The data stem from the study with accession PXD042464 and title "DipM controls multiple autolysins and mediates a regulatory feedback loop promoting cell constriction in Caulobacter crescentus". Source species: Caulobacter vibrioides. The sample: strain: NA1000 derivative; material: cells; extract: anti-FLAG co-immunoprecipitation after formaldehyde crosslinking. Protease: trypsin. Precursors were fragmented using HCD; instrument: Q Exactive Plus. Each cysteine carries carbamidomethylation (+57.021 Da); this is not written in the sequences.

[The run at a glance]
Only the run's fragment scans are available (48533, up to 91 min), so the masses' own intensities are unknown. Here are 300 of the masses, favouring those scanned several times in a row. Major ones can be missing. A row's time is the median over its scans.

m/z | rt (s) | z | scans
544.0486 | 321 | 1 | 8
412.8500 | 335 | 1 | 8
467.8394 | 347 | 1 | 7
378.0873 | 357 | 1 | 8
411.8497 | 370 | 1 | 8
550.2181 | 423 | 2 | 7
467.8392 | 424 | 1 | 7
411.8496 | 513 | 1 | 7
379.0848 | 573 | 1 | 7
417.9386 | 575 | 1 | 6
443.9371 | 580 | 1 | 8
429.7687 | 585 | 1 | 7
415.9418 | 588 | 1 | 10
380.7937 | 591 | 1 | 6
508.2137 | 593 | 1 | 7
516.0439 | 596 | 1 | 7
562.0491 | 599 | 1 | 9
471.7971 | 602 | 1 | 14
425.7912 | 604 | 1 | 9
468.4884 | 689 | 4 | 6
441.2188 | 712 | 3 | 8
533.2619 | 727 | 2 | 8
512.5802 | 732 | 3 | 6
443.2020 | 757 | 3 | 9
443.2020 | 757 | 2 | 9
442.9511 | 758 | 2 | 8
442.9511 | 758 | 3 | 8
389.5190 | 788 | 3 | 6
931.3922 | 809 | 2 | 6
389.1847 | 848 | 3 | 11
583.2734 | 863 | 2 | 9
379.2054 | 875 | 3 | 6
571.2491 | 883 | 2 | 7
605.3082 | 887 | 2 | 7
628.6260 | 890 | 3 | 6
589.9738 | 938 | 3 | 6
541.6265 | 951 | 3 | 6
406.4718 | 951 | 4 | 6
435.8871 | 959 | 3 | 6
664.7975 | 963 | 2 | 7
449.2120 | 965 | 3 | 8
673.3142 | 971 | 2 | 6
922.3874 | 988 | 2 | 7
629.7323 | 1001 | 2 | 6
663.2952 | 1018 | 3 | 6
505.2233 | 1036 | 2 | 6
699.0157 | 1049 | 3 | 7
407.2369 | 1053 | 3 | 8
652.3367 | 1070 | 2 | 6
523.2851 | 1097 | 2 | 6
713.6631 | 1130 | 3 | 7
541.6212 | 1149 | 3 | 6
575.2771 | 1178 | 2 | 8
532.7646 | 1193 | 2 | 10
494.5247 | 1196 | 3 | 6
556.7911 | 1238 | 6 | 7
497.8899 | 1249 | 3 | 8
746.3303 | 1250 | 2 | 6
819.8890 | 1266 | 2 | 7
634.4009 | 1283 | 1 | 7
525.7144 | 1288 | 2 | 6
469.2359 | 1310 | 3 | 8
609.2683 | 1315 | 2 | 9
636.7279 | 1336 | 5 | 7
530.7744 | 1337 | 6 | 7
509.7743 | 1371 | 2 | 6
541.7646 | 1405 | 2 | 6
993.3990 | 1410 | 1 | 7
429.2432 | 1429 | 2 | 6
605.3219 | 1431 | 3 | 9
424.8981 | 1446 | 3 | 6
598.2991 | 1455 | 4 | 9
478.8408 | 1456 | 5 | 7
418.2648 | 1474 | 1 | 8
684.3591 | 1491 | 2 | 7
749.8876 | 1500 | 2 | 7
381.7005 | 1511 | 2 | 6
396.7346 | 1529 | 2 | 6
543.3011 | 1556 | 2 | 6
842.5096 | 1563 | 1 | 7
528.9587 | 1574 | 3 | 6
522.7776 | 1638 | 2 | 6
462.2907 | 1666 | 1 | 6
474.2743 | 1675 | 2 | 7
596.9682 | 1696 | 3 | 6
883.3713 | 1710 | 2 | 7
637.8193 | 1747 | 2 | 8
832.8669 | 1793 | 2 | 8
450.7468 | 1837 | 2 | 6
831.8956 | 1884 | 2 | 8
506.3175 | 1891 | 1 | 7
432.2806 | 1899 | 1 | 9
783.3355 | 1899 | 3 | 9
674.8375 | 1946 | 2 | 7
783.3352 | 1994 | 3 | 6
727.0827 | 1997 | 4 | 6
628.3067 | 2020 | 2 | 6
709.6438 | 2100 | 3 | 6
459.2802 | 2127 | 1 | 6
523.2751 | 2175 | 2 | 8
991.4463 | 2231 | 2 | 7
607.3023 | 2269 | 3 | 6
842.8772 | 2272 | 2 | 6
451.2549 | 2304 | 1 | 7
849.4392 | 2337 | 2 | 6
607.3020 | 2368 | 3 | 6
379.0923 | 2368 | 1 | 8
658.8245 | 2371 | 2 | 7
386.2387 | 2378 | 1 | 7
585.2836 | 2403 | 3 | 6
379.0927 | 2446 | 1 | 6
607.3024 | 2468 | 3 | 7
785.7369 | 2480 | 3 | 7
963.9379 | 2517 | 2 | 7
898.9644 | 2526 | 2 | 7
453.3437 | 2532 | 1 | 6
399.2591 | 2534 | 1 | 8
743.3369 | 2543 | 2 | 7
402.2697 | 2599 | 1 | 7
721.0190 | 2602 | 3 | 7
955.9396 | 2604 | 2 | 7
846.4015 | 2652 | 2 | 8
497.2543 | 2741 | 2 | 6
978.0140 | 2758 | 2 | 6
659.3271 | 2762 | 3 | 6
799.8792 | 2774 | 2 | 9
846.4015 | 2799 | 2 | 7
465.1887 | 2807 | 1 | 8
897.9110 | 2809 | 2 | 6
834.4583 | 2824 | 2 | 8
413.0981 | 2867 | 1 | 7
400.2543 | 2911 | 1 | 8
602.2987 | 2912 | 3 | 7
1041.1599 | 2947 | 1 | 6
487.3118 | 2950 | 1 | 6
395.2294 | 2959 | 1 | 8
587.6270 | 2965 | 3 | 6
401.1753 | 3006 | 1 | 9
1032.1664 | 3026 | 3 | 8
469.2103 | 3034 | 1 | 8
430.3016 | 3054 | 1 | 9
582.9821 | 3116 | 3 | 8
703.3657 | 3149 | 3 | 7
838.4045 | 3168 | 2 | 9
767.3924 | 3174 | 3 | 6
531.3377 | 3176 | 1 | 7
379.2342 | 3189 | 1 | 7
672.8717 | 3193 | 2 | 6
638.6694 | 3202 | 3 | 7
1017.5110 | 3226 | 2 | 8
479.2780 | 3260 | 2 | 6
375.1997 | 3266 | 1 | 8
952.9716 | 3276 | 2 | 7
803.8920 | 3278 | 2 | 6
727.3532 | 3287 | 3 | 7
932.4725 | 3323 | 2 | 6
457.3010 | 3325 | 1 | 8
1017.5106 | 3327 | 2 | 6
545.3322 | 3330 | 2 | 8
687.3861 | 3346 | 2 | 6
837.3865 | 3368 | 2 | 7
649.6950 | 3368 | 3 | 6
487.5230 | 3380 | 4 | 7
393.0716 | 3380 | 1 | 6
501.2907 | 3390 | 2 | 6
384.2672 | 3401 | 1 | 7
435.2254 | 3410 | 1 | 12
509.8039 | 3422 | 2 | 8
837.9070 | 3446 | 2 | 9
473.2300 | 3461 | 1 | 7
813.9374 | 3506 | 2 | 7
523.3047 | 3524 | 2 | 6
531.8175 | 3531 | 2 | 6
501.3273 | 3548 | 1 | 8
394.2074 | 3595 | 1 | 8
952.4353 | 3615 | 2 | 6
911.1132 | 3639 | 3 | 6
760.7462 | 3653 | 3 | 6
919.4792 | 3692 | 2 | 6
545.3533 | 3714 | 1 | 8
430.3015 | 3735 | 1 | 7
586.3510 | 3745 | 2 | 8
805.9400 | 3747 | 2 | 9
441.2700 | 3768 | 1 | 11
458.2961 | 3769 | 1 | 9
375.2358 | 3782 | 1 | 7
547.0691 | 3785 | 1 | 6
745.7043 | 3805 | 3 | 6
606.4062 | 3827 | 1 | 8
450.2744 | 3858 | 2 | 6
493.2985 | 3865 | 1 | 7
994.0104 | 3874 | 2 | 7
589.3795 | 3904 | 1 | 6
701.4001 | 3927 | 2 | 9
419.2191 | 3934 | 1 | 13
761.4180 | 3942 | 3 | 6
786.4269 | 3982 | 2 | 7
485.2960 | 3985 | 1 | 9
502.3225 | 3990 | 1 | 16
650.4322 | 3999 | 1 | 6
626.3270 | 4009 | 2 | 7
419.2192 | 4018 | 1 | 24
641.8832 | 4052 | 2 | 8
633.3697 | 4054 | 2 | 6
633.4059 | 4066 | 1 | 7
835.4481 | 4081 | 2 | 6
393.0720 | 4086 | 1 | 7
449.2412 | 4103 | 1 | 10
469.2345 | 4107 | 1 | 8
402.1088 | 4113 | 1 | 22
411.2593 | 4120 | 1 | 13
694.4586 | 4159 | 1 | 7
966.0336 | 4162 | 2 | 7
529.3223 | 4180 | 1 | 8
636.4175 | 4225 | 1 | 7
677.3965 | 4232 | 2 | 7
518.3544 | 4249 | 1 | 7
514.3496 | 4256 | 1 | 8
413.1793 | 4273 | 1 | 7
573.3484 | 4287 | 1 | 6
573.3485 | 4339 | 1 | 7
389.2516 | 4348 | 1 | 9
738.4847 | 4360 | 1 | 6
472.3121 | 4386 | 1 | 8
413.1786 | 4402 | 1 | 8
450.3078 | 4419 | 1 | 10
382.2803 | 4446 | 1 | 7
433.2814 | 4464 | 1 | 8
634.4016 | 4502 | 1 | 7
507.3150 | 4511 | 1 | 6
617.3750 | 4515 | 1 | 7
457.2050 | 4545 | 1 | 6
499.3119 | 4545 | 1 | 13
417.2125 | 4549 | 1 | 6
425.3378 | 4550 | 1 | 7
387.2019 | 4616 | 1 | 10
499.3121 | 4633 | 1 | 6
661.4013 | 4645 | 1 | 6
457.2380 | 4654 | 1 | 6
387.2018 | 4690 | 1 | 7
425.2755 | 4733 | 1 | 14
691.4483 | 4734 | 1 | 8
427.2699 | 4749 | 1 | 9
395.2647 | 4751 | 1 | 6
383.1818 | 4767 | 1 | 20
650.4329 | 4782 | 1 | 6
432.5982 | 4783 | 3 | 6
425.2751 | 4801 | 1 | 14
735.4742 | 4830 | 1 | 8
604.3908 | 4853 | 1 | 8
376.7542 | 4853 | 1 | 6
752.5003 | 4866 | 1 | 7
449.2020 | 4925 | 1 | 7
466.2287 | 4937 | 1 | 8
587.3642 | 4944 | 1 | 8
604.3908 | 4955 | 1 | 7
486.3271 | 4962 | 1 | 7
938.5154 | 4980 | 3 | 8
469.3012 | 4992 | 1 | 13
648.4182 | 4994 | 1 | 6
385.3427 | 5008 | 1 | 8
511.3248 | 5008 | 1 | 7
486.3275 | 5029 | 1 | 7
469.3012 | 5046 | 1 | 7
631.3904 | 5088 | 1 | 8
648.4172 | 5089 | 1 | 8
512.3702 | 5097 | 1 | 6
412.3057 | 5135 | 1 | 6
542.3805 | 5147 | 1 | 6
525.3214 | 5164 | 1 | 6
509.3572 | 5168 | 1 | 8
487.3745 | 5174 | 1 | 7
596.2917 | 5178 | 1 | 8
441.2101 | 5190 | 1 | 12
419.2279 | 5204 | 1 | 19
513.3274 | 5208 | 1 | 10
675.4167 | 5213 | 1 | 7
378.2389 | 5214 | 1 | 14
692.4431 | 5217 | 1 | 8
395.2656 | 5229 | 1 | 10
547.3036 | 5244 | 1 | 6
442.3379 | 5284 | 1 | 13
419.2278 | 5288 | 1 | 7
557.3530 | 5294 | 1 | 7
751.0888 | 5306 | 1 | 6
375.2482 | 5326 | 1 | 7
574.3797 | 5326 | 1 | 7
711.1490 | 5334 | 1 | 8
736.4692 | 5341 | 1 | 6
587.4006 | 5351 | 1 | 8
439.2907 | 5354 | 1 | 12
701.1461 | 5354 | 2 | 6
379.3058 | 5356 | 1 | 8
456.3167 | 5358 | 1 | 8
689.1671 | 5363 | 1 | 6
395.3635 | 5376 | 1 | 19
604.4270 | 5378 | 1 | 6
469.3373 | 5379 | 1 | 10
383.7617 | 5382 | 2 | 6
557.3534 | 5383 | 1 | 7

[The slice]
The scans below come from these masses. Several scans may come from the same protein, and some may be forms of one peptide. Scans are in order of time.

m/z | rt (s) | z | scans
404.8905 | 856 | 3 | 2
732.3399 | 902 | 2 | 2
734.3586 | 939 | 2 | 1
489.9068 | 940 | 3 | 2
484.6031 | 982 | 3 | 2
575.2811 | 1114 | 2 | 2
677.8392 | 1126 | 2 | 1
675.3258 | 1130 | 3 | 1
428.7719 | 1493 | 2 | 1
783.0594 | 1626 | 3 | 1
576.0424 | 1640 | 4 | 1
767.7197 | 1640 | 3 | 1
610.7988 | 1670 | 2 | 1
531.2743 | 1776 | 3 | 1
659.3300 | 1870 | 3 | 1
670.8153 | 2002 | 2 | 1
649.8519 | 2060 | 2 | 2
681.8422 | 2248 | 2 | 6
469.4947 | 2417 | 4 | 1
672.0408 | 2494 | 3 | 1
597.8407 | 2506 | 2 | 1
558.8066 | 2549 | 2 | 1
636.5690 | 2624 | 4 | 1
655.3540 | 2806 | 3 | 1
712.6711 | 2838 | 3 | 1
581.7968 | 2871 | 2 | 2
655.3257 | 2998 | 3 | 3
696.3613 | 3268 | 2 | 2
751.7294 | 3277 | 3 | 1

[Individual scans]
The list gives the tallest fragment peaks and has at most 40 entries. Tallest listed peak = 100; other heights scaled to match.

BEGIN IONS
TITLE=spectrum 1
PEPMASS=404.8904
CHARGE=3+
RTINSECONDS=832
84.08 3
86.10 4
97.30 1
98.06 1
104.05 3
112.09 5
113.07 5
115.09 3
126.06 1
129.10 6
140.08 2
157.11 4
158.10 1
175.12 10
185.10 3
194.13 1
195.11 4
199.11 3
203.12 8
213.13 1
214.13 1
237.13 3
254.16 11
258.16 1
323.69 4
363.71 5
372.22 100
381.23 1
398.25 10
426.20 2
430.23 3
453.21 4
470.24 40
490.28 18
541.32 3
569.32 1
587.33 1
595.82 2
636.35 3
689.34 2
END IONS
Match: RTPDPRPFAR
How sure: 99%
Alternative assignments: nothing close
Protein: Riboflavin biosynthesis protein RibD (CCNA_00929, A0A0H3C5Y7)
Ions assigned: 175.12 = y1+ | 490.28 = y4+ | 323.69 = y5++ | 372.22 = y6++ | 258.16 = b2+ | 470.24 = b4+ | 157.11 = y1-H2O+ | 363.71 = y6-NH3++ | 453.21 = b4-NH3+ | 199.11 = internal TP | 254.16 = internal PR | 569.32 = internal PRPFA | 112.09 = Imm-R-NH3

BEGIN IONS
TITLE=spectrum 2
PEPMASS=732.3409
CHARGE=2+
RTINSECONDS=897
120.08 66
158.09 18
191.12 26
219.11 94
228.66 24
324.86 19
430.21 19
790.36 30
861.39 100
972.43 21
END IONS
Match: FAANAQAGEDEAAAK
How sure: 60%
Alternative assignments: something unlisted (prob. 40%)
Protein: NAD-specific glutamate dehydrogenase GdhZ (gdhZ, A0A0H3C571), if the peptide is right
Ions assigned: 790.36 = y8+ | 861.39 = y9+ | 219.11 = b2+ | 972.43 = y10-NH3+ | 191.12 = a2+ | 120.08 = Imm-F

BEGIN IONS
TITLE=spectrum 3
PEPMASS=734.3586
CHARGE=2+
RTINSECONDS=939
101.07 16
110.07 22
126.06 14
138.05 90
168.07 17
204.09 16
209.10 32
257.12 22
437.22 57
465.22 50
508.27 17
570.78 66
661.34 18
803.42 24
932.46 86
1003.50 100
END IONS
Match: AGQAHAEAAALAACR
How sure: 90%
Alternative assignments: nothing close
Protein: Riboflavin biosynthesis protein RibD (CCNA_00929, A0A0H3C5Y7)
Ions assigned: 803.42 = y8+ | 932.46 = y9+ | 1003.50 = y10+ | 570.78 = y11++ | 257.12 = b3+ | 465.22 = b5+ | 101.07 = a2+ | 437.22 = a5+ | 209.10 = internal AH | 110.07 = Imm-H

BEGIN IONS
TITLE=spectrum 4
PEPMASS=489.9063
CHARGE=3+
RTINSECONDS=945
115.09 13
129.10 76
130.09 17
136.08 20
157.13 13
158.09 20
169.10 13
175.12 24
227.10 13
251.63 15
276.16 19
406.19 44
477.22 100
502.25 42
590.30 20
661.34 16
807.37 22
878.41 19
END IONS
Match: AGQAHAEAAALAACR
How sure: 90%
Alternative assignments: nothing close
Protein: Riboflavin biosynthesis protein RibD (CCNA_00929, A0A0H3C5Y7)
Ions assigned: 175.12 = y1+ | 406.19 = y3+ | 477.22 = y4+ | 590.30 = y5+ | 661.34 = y6+ | 502.25 = y10++ | 807.37 = b9+ | 878.41 = b10+ | 158.09 = y1-NH3+

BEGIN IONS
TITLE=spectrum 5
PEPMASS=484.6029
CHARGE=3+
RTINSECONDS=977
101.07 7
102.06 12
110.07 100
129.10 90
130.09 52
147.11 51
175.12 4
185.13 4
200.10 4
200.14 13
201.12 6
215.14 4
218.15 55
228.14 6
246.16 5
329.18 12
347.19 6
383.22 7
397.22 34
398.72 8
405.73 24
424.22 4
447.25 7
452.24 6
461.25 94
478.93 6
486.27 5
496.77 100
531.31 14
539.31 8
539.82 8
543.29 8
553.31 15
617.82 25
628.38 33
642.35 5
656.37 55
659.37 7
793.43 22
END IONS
Match: RLSEGLHQAIEAK
How sure: 99%
Alternative assignments: nothing close
Protein: Protein translocase subunit SecA (secA, B8H392)
Ions assigned: 147.11 = y1+ | 218.15 = y2+ | 347.19 = y3+ | 531.31 = y5+ | 659.37 = y6+ | 398.72 = y7++ | 486.27 = b4+ | 543.29 = b5+ | 656.37 = b6+ | 793.43 = b7+ | 397.22 = b7++ | 461.25 = b8++ | 496.77 = b9++ | 553.31 = b10++ | 617.82 = b11++ | 129.10 = y1-H2O+ | 130.09 = y1-NH3+ | 200.14 = y2-H2O+ | 201.12 = y2-NH3+ | 329.18 = y3-H2O+ | 642.35 = y6-NH3+ | 452.24 = b8-H2O++ | 628.38 = a6+ | 478.93 = precursor-NH3+++ | 185.13 = internal AI | 200.10 = internal QA | 101.07 = Imm-Q | 102.06 = Imm-E | 110.07 = Imm-H

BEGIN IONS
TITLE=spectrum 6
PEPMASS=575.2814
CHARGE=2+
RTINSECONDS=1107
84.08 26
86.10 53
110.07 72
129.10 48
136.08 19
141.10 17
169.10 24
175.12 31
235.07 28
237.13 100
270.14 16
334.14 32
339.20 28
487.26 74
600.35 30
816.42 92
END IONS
Match: M(+15.99)SVSEIPTNR
How sure: 99%
Alternative assignments: nothing close
Protein: Protein translocase subunit SecA (secA, B8H392)
Ions assigned: 175.12 = y1+ | 487.26 = y4+ | 600.35 = y5+ | 816.42 = y7+ | 235.07 = b2+ | 334.14 = b3+ | 270.14 = b3-CH4SO+ | 86.10 = Imm-L/I

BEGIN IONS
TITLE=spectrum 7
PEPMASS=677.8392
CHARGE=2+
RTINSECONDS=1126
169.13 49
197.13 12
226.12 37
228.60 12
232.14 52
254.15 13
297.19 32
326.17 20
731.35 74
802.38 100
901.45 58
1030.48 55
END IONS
Match: AGPVEVAGQAAGDGR
How sure: 90%
Alternative assignments: nothing close
Protein: Translocation and assembly module TamB C-terminal domain-containing protein (CCNA_01676, A0A0H3C8I6)
Ions assigned: 232.14 = y2+ | 731.35 = y8+ | 802.38 = y9+ | 901.45 = y10+ | 1030.48 = y11+ | 226.12 = b3+ | 169.13 = internal PV-CO | 197.13 = internal PV | 254.15 = internal GPV | 326.17 = internal PVE

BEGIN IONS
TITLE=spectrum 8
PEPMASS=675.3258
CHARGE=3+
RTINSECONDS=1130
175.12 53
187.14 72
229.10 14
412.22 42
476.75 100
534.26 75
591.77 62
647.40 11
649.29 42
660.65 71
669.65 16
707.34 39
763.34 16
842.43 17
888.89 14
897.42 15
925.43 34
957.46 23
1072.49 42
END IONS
Match: TIQRIDDDDEVYRTER
How sure: 90%
Alternative assignments: nothing close
Protein: Protein translocase subunit SecA (secA, B8H392)
Ions assigned: 175.12 = y1+ | 412.22 = y6++ | 476.75 = y7++ | 534.26 = y8++ | 591.77 = y9++ | 649.29 = y10++ | 763.34 = y12++ | 842.43 = b7+ | 957.46 = b8+ | 1072.49 = b9+ | 925.43 = b15++ | 707.34 = y5-NH3+ | 187.14 = a2+ | 669.65 = precursor-NH3+++

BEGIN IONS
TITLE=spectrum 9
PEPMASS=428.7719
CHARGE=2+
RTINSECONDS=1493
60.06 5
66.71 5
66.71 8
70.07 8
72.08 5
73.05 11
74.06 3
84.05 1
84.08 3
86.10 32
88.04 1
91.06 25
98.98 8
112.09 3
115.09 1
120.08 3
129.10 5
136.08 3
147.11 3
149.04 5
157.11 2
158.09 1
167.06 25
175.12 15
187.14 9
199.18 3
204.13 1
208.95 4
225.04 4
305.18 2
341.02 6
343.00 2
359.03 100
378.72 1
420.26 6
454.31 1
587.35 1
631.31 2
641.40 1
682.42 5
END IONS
Match: RLAILDR
How sure: 85%
Alternative assignments: something unlisted (prob. 15%)
Protein: Riboflavin biosynthesis protein RibD (CCNA_00929, A0A0H3C5Y7)
Ions assigned: 175.12 = y1+ | 587.35 = y5+ | 454.31 = b4+ | 682.42 = b6+ | 157.11 = y1-H2O+ | 158.09 = y1-NH3+ | 420.26 = precursor-NH3++ | 86.10 = Imm-L/I | 88.04 = Imm-D | 112.09 = Imm-R-NH3

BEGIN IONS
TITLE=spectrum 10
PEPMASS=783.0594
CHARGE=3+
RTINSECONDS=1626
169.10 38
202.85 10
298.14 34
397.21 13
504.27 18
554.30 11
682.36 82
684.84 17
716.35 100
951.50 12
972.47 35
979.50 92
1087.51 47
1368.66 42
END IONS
Match: VRGGPSQPAEPALDGAQPDIERS
How sure: 90%
Alternative assignments: nothing close
Protein: Magnesium and cobalt efflux protein CorC (corC, A0A0H3C4D4)
Ions assigned: 504.27 = y4+ | 716.35 = y6+ | 972.47 = y9+ | 1368.66 = y13+ | 684.84 = y13++ | 554.30 = b6+ | 682.36 = b7+ | 979.50 = b10+ | 951.50 = a10+ | 169.10 = internal PA | 298.14 = internal PAE

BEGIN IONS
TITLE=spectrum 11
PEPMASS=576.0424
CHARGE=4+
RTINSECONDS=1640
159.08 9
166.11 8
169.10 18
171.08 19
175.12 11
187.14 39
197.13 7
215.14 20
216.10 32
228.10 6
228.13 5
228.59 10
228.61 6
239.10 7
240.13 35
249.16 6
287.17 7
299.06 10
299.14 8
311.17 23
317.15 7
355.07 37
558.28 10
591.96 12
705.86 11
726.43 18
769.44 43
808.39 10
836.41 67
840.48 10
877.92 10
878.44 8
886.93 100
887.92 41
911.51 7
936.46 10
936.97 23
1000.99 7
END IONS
Match: ITSGAVTGGFSEQKLESDRYR
How sure: 90%
Alternative assignments: nothing close
Protein: DUF4136 domain-containing protein (CCNA_00124, A0A0H3C597)
Ions assigned: 175.12 = y1+ | 705.86 = y11++ | 836.41 = y14++ | 886.93 = y15++ | 936.46 = y16++ | 215.14 = b2+ | 197.13 = b2-H2O+ | 187.14 = a2+ | 216.10 = internal SGA | 228.13 = internal GAV | 317.15 = internal TSGA

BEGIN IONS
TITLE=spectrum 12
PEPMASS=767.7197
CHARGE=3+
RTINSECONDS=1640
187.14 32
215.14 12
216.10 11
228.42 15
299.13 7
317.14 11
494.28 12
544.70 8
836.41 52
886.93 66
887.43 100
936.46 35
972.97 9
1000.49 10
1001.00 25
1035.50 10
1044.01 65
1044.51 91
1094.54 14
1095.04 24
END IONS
Same neutral mass as scan 11, at another charge and at about the same time. Shared peaks include that scan's b2+, y14++, y15++ and y16++.
Match: ITSGAVTGGFSEQKLESDRYR
How sure: 90%
Alternative assignments: nothing close
Protein: DUF4136 domain-containing protein (CCNA_00124, A0A0H3C597)
Ions assigned: 494.28 = y3+ | 836.41 = y14++ | 886.93 = y15++ | 936.46 = y16++ | 1000.49 = y18++ | 1044.01 = y19++ | 1094.54 = y20++ | 215.14 = b2+ | 1035.50 = y19-NH3++ | 187.14 = a2+ | 216.10 = internal SGA | 317.14 = internal TSGA | 887.43 = y15++ iso1 | 1044.51 = y19++ iso1 | 1095.04 = y20++ iso1

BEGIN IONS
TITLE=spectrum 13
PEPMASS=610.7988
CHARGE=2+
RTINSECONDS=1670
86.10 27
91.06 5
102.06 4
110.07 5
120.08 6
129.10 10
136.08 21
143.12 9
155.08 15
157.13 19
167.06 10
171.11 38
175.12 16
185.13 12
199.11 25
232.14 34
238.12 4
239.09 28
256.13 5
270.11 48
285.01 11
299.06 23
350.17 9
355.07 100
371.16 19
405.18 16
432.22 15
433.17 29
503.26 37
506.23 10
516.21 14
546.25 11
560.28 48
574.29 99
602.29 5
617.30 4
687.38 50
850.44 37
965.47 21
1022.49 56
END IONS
Match: TPGDYIAAAEGR
How sure: 99%
Alternative assignments: nothing close
Protein: Riboflavin biosynthesis protein RibD (CCNA_00929, A0A0H3C5Y7)
Ions assigned: 175.12 = y1+ | 232.14 = y2+ | 432.22 = y4+ | 503.26 = y5+ | 574.29 = y6+ | 687.38 = y7+ | 850.44 = y8+ | 965.47 = y9+ | 1022.49 = y10+ | 560.28 = y11++ | 199.11 = b2+ | 256.13 = b3+ | 371.16 = b4+ | 238.12 = b3-H2O+ | 516.21 = b5-H2O+ | 171.11 = a2+ | 602.29 = precursor-NH3++ | 155.08 = internal PG | 157.13 = internal IA-CO | 185.13 = internal IA | 270.11 = internal PGD | 433.17 = internal PGDY | 546.25 = internal PGDYI | 617.30 = internal PGDYIA | 86.10 = Imm-L/I | 102.06 = Imm-E | 136.08 = Imm-Y

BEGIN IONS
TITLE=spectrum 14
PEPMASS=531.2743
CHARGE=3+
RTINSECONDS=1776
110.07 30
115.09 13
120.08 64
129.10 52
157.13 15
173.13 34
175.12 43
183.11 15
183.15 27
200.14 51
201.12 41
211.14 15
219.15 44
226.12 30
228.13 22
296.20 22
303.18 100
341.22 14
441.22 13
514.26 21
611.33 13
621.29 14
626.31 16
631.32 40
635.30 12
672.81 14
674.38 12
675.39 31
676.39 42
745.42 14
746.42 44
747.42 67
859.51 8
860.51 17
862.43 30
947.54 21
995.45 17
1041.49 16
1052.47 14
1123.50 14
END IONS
Match: NLLKYDDVVNDQR
How sure: 99%
Alternative assignments: nothing close
Protein: Protein translocase subunit SecA (secA, B8H392)
Ions assigned: 175.12 = y1+ | 303.18 = y2+ | 631.32 = y5+ | 1123.50 = y9+ | 228.13 = b2+ | 341.22 = b3+ | 862.43 = b7+ | 200.14 = a2+

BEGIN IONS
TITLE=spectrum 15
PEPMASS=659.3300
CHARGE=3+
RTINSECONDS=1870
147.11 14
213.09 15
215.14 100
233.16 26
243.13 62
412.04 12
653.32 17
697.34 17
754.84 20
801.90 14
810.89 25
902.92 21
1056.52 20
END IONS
Match: ELILDKSMFDHDEKQK
How sure: 60%
Alternative assignments: something unlisted (prob. 40%)
Protein: Protein translocase subunit SecA (secA, B8H392), if the peptide is right
Ions assigned: 147.11 = y1+ | 810.89 = y13++ | 243.13 = b2+ | 801.90 = y13-H2O++ | 215.14 = a2+ | 653.32 = precursor-H2O+++

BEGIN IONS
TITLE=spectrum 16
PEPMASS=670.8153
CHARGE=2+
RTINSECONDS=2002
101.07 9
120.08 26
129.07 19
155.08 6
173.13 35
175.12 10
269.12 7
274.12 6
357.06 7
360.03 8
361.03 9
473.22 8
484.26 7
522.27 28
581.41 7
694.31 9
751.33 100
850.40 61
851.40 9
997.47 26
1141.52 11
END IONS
Match: GAAGSFVGGDAFER
How sure: 99%
Alternative assignments: nothing close
Protein: NAD-specific glutamate dehydrogenase GdhZ (gdhZ, A0A0H3C571)
Ions assigned: 175.12 = y1+ | 522.27 = y4+ | 694.31 = y6+ | 751.33 = y7+ | 850.40 = y8+ | 997.47 = y9+ | 1141.52 = y11+ | 129.07 = b2+ | 473.22 = b6-H2O+ | 101.07 = a2+ | 120.08 = Imm-F

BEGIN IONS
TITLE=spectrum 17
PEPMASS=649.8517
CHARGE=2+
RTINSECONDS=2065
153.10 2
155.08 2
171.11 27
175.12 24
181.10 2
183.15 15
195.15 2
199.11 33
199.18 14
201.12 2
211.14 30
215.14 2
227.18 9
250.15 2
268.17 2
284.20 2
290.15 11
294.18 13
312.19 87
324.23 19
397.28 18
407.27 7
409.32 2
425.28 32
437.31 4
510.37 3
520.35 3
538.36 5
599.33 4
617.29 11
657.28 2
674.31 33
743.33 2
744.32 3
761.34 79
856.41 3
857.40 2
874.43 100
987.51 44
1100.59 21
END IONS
Match: TPLIISGPTEDR
How sure: 99%
Alternative assignments: nothing close
Protein: Protein translocase subunit SecA (secA, B8H392)
Ions assigned: 175.12 = y1+ | 290.15 = y2+ | 617.29 = y5+ | 674.31 = y6+ | 761.34 = y7+ | 874.43 = y8+ | 987.51 = y9+ | 1100.59 = y10+ | 599.33 = y11++ | 199.11 = b2+ | 312.19 = b3+ | 425.28 = b4+ | 538.36 = b5+ | 657.28 = y6-NH3+ | 743.33 = y7-H2O+ | 744.32 = y7-NH3+ | 856.41 = y8-H2O+ | 857.40 = y8-NH3+ | 181.10 = b2-H2O+ | 294.18 = b3-H2O+ | 407.27 = b4-H2O+ | 520.35 = b5-H2O+ | 171.11 = a2+ | 284.20 = a3+ | 397.28 = a4+ | 510.37 = a5+ | 155.08 = internal GP | 183.15 = internal PL-CO | 199.18 = internal LI-CO | 201.12 = internal IS | 211.14 = internal PL | 227.18 = internal LI | 324.23 = internal PLI | 437.31 = internal PLII

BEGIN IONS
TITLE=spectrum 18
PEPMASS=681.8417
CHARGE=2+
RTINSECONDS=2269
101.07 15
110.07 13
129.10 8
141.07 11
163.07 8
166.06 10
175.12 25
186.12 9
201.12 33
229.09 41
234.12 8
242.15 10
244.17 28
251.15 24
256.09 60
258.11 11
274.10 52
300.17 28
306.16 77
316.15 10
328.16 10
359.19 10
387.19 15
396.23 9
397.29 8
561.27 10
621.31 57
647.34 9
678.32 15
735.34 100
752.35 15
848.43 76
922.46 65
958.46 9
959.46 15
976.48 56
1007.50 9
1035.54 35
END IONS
Match: GTDIQLGGSIDMR
How sure: 90%
Alternative assignments: nothing close
Protein: Protein translocase subunit SecA (secA, B8H392)
Ions assigned: 175.12 = y1+ | 306.16 = y2+ | 621.31 = y5+ | 678.32 = y6+ | 735.34 = y7+ | 848.43 = y8+ | 976.48 = y9+ | 274.10 = b3+ | 387.19 = b4+ | 959.46 = y9-NH3+ | 141.07 = b2-H2O+ | 256.09 = b3-H2O+ | 359.19 = a4+ | 201.12 = internal SI | 242.15 = internal IQ | 316.15 = internal SID | 101.07 = Imm-Q

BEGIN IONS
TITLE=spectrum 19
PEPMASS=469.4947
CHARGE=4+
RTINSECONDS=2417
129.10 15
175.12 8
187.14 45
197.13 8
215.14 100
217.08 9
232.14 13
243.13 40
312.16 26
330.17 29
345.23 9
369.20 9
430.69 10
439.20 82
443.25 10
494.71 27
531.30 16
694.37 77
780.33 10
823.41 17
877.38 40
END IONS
Match: IDTLLVTLEPCNHHGR
How sure: 90%
Alternative assignments: nothing close
Protein: Riboflavin biosynthesis protein RibD (CCNA_00929, A0A0H3C5Y7)
Ions assigned: 175.12 = y1+ | 232.14 = y2+ | 369.20 = y3+ | 780.33 = y6+ | 877.38 = y7+ | 439.20 = y7++ | 330.17 = b3+ | 443.25 = b4+ | 430.69 = y7-NH3++ | 494.71 = y8-H2O++ | 312.16 = b3-H2O+ | 187.14 = internal TL-CO | 197.13 = internal TL-H2O | 215.14 = internal TL | 217.08 = internal DT
Likely co-fragmented peptide: IEYWGLR, 2+, precursor 468.75. Ions: 243.13 = b2+ | 345.23 = y3+ | 531.30 = y4+ | 694.37 = y5+ | 823.41 = y6+

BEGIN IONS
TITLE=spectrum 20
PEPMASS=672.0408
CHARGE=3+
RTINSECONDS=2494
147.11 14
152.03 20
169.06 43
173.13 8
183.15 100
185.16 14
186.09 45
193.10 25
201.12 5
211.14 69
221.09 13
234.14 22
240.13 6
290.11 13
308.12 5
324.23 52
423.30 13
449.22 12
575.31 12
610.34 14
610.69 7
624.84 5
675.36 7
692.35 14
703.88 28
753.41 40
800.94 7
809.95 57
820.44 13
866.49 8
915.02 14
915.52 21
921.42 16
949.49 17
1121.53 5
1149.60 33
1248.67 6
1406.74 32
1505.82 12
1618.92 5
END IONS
Match: GQPILVGTVSIEKSEELSK
How sure: 99%
Alternative assignments: nothing close
Protein: Protein translocase subunit SecA (secA, B8H392)
Ions assigned: 147.11 = y1+ | 234.14 = y2+ | 692.35 = y6+ | 820.44 = y7+ | 949.49 = y8+ | 1149.60 = y10+ | 575.31 = y10++ | 1248.67 = y11+ | 624.84 = y11++ | 675.36 = y12++ | 1406.74 = y13+ | 703.88 = y13++ | 1505.82 = y14+ | 753.41 = y14++ | 809.95 = y15++ | 866.49 = y16++ | 915.02 = y17++ | 610.34 = y17+++ | 186.09 = b2+ | 800.94 = y15-H2O++ | 169.06 = b2-NH3+ | 173.13 = internal TV-CO | 183.15 = internal PI-CO | 201.12 = internal TV | 211.14 = internal PI | 324.23 = internal PIL | 423.30 = internal PILV | 915.52 = y17++ iso1

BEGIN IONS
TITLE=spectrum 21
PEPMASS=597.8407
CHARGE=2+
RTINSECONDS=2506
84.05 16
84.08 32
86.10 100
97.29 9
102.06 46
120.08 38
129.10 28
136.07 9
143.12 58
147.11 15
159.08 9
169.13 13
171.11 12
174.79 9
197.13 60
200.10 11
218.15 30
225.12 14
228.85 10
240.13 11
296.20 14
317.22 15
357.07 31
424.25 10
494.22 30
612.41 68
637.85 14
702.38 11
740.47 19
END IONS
Match: (-17.03)-QLETGAPVVVAK
How sure: 99%
Alternative assignments: nothing close
Protein: NAD-specific glutamate dehydrogenase GdhZ (gdhZ, A0A0H3C571)
Ions assigned: 147.11 = y1+ | 218.15 = y2+ | 317.22 = y3+ | 612.41 = y6+ | 740.47 = y8+ | 225.12 = b2+ | 129.10 = y1-H2O+ | 494.22 = b5-H2O+ | 84.05 = a1+ | 197.13 = a2+ | 143.12 = internal VA-CO | 159.08 = internal TG | 171.11 = internal VA | 296.20 = internal PVV | 84.08 = Imm-K-NH3 | 86.10 = Imm-L/I | 102.06 = Imm-E

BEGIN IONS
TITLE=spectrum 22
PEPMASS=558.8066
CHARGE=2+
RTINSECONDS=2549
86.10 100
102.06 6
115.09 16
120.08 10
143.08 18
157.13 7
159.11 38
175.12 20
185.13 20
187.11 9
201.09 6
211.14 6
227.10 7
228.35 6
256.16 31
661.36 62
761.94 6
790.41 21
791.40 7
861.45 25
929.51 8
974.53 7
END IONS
Match: AALAEPEFLR
How sure: 99%
Alternative assignments: nothing close
Protein: Transglutaminase-like enzyme (CCNA_01672, A0A0H3C8M8)
Ions assigned: 175.12 = y1+ | 661.36 = y5+ | 790.41 = y6+ | 861.45 = y7+ | 974.53 = y8+ | 143.08 = b2+ | 256.16 = b3+ | 115.09 = a2+ | 157.13 = internal AL-CO | 185.13 = internal AL | 201.09 = internal AE | 227.10 = internal EP | 86.10 = Imm-L/I | 102.06 = Imm-E | 120.08 = Imm-F

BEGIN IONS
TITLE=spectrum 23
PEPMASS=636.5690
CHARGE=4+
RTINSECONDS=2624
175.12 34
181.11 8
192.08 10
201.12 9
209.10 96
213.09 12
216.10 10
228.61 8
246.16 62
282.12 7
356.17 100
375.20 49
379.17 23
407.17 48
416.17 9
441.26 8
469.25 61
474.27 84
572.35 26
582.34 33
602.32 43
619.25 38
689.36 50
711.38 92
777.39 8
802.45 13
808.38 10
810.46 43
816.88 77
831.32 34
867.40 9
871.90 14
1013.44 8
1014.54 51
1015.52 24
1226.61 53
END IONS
Match: AHFIIEVTPGDHPDPDLSQVEAR
How sure: 99%
Alternative assignments: nothing close
Protein: NAD-specific glutamate dehydrogenase GdhZ (gdhZ, A0A0H3C571)
Ions assigned: 175.12 = y1+ | 246.16 = y2+ | 375.20 = y3+ | 474.27 = y4+ | 602.32 = y5+ | 689.36 = y6+ | 802.45 = y7+ | 1014.54 = y9+ | 1226.61 = y11+ | 816.88 = y15++ | 867.40 = y16++ | 209.10 = b2+ | 356.17 = b3+ | 469.25 = b4+ | 582.34 = b5+ | 711.38 = b6+ | 810.46 = b7+ | 808.38 = y15-NH3++ | 181.11 = a2+ | 441.26 = a4+ | 201.12 = internal VT | 213.09 = internal PD | 216.10 = internal SQ | 407.17 = internal PGDH | 619.25 = internal PGDHPD

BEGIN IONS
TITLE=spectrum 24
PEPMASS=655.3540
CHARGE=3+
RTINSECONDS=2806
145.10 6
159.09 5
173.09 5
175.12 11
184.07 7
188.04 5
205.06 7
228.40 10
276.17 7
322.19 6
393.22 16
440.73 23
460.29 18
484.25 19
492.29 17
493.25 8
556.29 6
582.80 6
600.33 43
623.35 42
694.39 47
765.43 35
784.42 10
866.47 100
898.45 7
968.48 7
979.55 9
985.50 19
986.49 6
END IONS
Match: SGVKIDPSNSLTAAYALTR
How sure: 99%
Alternative assignments: nothing close
Protein: NAD-specific glutamate dehydrogenase GdhZ (gdhZ, A0A0H3C571)
Ions assigned: 175.12 = y1+ | 276.17 = y2+ | 460.29 = y4+ | 623.35 = y5+ | 694.39 = y6+ | 765.43 = y7+ | 866.47 = y8+ | 979.55 = y9+ | 600.33 = b6+ | 784.42 = b8+ | 898.45 = b9+ | 985.50 = b10+ | 493.25 = b10++ | 440.73 = b9-H2O++ | 484.25 = b10-H2O++ | 145.10 = internal TA-CO | 173.09 = internal TA

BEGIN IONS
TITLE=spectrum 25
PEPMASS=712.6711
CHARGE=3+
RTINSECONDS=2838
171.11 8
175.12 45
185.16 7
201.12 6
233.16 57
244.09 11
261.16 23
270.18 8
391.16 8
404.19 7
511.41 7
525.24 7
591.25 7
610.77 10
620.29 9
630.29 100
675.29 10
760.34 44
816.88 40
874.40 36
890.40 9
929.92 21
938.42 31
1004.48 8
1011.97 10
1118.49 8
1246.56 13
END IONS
Match: LFQDLGIEGDRFDPENDR
How sure: 99%
Alternative assignments: nothing close
Protein: ferredoxin--NADP(+) reductase (CCNA_03314, A0A0H3CCT2)
Ions assigned: 175.12 = y1+ | 404.19 = y3+ | 630.29 = y5+ | 610.77 = y10++ | 675.29 = y11++ | 760.34 = y13++ | 816.88 = y14++ | 874.40 = y15++ | 938.42 = y16++ | 1011.97 = y17++ | 261.16 = b2+ | 929.92 = y16-NH3++ | 233.16 = a2+ | 171.11 = internal LG | 244.09 = internal QD | 391.16 = internal FQD

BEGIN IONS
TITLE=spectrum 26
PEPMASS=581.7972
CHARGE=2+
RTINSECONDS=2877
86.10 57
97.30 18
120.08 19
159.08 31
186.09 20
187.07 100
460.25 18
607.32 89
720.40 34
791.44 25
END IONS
Match: DAANALFGRLD
How sure: 99%
Alternative assignments: nothing close
Protein: Small coiled-coil domain protein (CCNA_03403, A0A0H3CC79)
Ions assigned: 460.25 = y4+ | 607.32 = y5+ | 720.40 = y6+ | 791.44 = y7+ | 187.07 = b2+ | 159.08 = a2+ | 186.09 = internal AN | 86.10 = Imm-L/I | 120.08 = Imm-F

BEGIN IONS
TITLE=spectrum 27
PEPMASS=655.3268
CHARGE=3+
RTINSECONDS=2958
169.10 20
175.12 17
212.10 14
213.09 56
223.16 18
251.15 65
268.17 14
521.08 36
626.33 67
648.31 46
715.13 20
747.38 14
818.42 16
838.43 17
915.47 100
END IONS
Match: HIFLDPNPDPAVSWAER
How sure: 90%
Alternative assignments: nothing close
Protein: NAD-specific glutamate dehydrogenase GdhZ (gdhZ, A0A0H3C571)
Ions assigned: 175.12 = y1+ | 648.31 = y5+ | 747.38 = y6+ | 818.42 = y7+ | 915.47 = y8+ | 251.15 = b2+ | 626.33 = b5+ | 223.16 = a2+ | 169.10 = internal PA | 212.10 = internal PN | 213.09 = internal DP | 268.17 = internal PAV

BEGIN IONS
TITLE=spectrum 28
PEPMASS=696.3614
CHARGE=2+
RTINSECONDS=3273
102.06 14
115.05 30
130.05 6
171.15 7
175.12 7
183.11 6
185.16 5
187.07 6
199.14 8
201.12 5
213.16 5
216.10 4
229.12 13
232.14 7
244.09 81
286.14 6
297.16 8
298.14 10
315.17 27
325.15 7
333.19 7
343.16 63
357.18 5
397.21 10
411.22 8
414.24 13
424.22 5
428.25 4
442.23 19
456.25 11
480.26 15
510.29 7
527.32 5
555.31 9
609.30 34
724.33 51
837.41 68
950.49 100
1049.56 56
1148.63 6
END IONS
Match: GGEVVLIDEFTGR
How sure: 99%
Alternative assignments: nothing close
Protein: Protein translocase subunit SecA (secA, B8H392)
Ions assigned: 175.12 = y1+ | 232.14 = y2+ | 333.19 = y3+ | 480.26 = y4+ | 609.30 = y5+ | 724.33 = y6+ | 837.41 = y7+ | 950.49 = y8+ | 1049.56 = y9+ | 1148.63 = y10+ | 115.05 = b2+ | 244.09 = b3+ | 343.16 = b4+ | 442.23 = b5+ | 555.31 = b6+ | 325.15 = b4-H2O+ | 424.22 = b5-H2O+ | 216.10 = a3+ | 315.17 = a4+ | 414.24 = a5+ | 527.32 = a6+ | 171.15 = internal VV-CO | 185.16 = internal VL-CO | 187.07 = internal GE | 199.14 = internal VV | 201.12 = internal EV-CO | 213.16 = internal VL | 229.12 = internal EV | 286.14 = internal GEV | 102.06 = Imm-E

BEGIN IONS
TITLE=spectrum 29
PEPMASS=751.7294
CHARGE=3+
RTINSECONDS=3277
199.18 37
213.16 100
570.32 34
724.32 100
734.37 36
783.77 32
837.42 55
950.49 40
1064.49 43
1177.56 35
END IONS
Compared with scan 28, the neutral mass is about 861.46 Da heavier. Shared peaks include that scan's y6+, y7+ and y8+.
Match: DKDYIVKGGEVVLIDEFTGR
How sure: 60%
Alternative assignments: something unlisted (prob. 40%)
Protein: Protein translocase subunit SecA (secA, B8H392), if the peptide is right
Ions assigned: 724.32 = y6+ | 837.42 = y7+ | 950.49 = y8+ | 734.37 = b6+ | 213.16 = internal IV

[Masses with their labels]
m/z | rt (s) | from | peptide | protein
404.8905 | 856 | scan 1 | RTPDPRPFAR | Riboflavin biosynthesis protein RibD (A0A0H3C5Y7)
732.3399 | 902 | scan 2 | FAANAQAGEDEAAAK (uncertain) | gdhZ, if the peptide is right
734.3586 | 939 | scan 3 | AGQAHAEAAALAACR | Riboflavin biosynthesis protein RibD (A0A0H3C5Y7)
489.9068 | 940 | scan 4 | AGQAHAEAAALAACR | Riboflavin biosynthesis protein RibD (A0A0H3C5Y7)
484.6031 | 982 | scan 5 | RLSEGLHQAIEAK | secA
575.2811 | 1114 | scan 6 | M(+15.99)SVSEIPTNR | secA
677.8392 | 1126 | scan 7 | AGPVEVAGQAAGDGR | Translocation and assembly module TamB C-terminal domain-containing protein (A0A0H3C8I6)
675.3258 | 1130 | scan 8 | TIQRIDDDDEVYRTER | secA
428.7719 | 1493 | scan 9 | RLAILDR | Riboflavin biosynthesis protein RibD (A0A0H3C5Y7)
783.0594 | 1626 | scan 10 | VRGGPSQPAEPALDGAQPDIERS | corC
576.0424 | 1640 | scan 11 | ITSGAVTGGFSEQKLESDRYR | DUF4136 domain-containing protein (A0A0H3C597)
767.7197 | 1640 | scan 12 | ITSGAVTGGFSEQKLESDRYR | DUF4136 domain-containing protein (A0A0H3C597)
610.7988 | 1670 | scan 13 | TPGDYIAAAEGR | Riboflavin biosynthesis protein RibD (A0A0H3C5Y7)
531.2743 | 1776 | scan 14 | NLLKYDDVVNDQR | secA
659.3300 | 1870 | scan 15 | ELILDKSMFDHDEKQK (uncertain) | secA, if the peptide is right
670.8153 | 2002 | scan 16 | GAAGSFVGGDAFER | gdhZ
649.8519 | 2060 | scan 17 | TPLIISGPTEDR | secA
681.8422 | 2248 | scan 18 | GTDIQLGGSIDMR | secA
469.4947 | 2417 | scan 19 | IDTLLVTLEPCNHHGR | Riboflavin biosynthesis protein RibD (A0A0H3C5Y7)
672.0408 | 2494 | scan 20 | GQPILVGTVSIEKSEELSK | secA
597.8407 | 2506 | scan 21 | (-17.03)-QLETGAPVVVAK | gdhZ
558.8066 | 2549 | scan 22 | AALAEPEFLR | Transglutaminase-like enzyme (A0A0H3C8M8)
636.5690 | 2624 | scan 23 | AHFIIEVTPGDHPDPDLSQVEAR | gdhZ
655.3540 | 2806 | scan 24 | SGVKIDPSNSLTAAYALTR | gdhZ
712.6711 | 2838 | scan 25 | LFQDLGIEGDRFDPENDR | ferredoxin--NADP(+) reductase (A0A0H3CCT2)
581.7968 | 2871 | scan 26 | DAANALFGRLD | Small coiled-coil domain protein (A0A0H3CC79)
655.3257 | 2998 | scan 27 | HIFLDPNPDPAVSWAER | gdhZ
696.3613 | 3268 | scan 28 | GGEVVLIDEFTGR | secA
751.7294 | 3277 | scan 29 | DKDYIVKGGEVVLIDEFTGR (uncertain) | secA, if the peptide is right

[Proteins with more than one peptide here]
- Scans 1, 3, 4, 9, 13 and 19: 5 peptides of Riboflavin biosynthesis protein RibD (CCNA_00929, A0A0H3C5Y7). These scans cover residues 56-70, 78-93, 229-245 and 249-260 of its 331 residues.
- Scans 5, 6, 8, 14, 17, 18, 20 and 28: 8 peptides of Protein translocase subunit SecA (secA, B8H392). These scans cover residues 220-231, 320-332, 338-350, 397-422, 439-457, 510-522 and 656-668 of its 923 residues. Scans 15 and 29 may belong here too.
- Scans 16, 21, 23, 24 and 27: 5 peptides of NAD-specific glutamate dehydrogenase GdhZ (gdhZ, A0A0H3C571). These scans cover residues 2-20, 266-277, 447-469, 1001-1017 and 1506-1519 of its 1607 residues. Scan 2 may belong here too.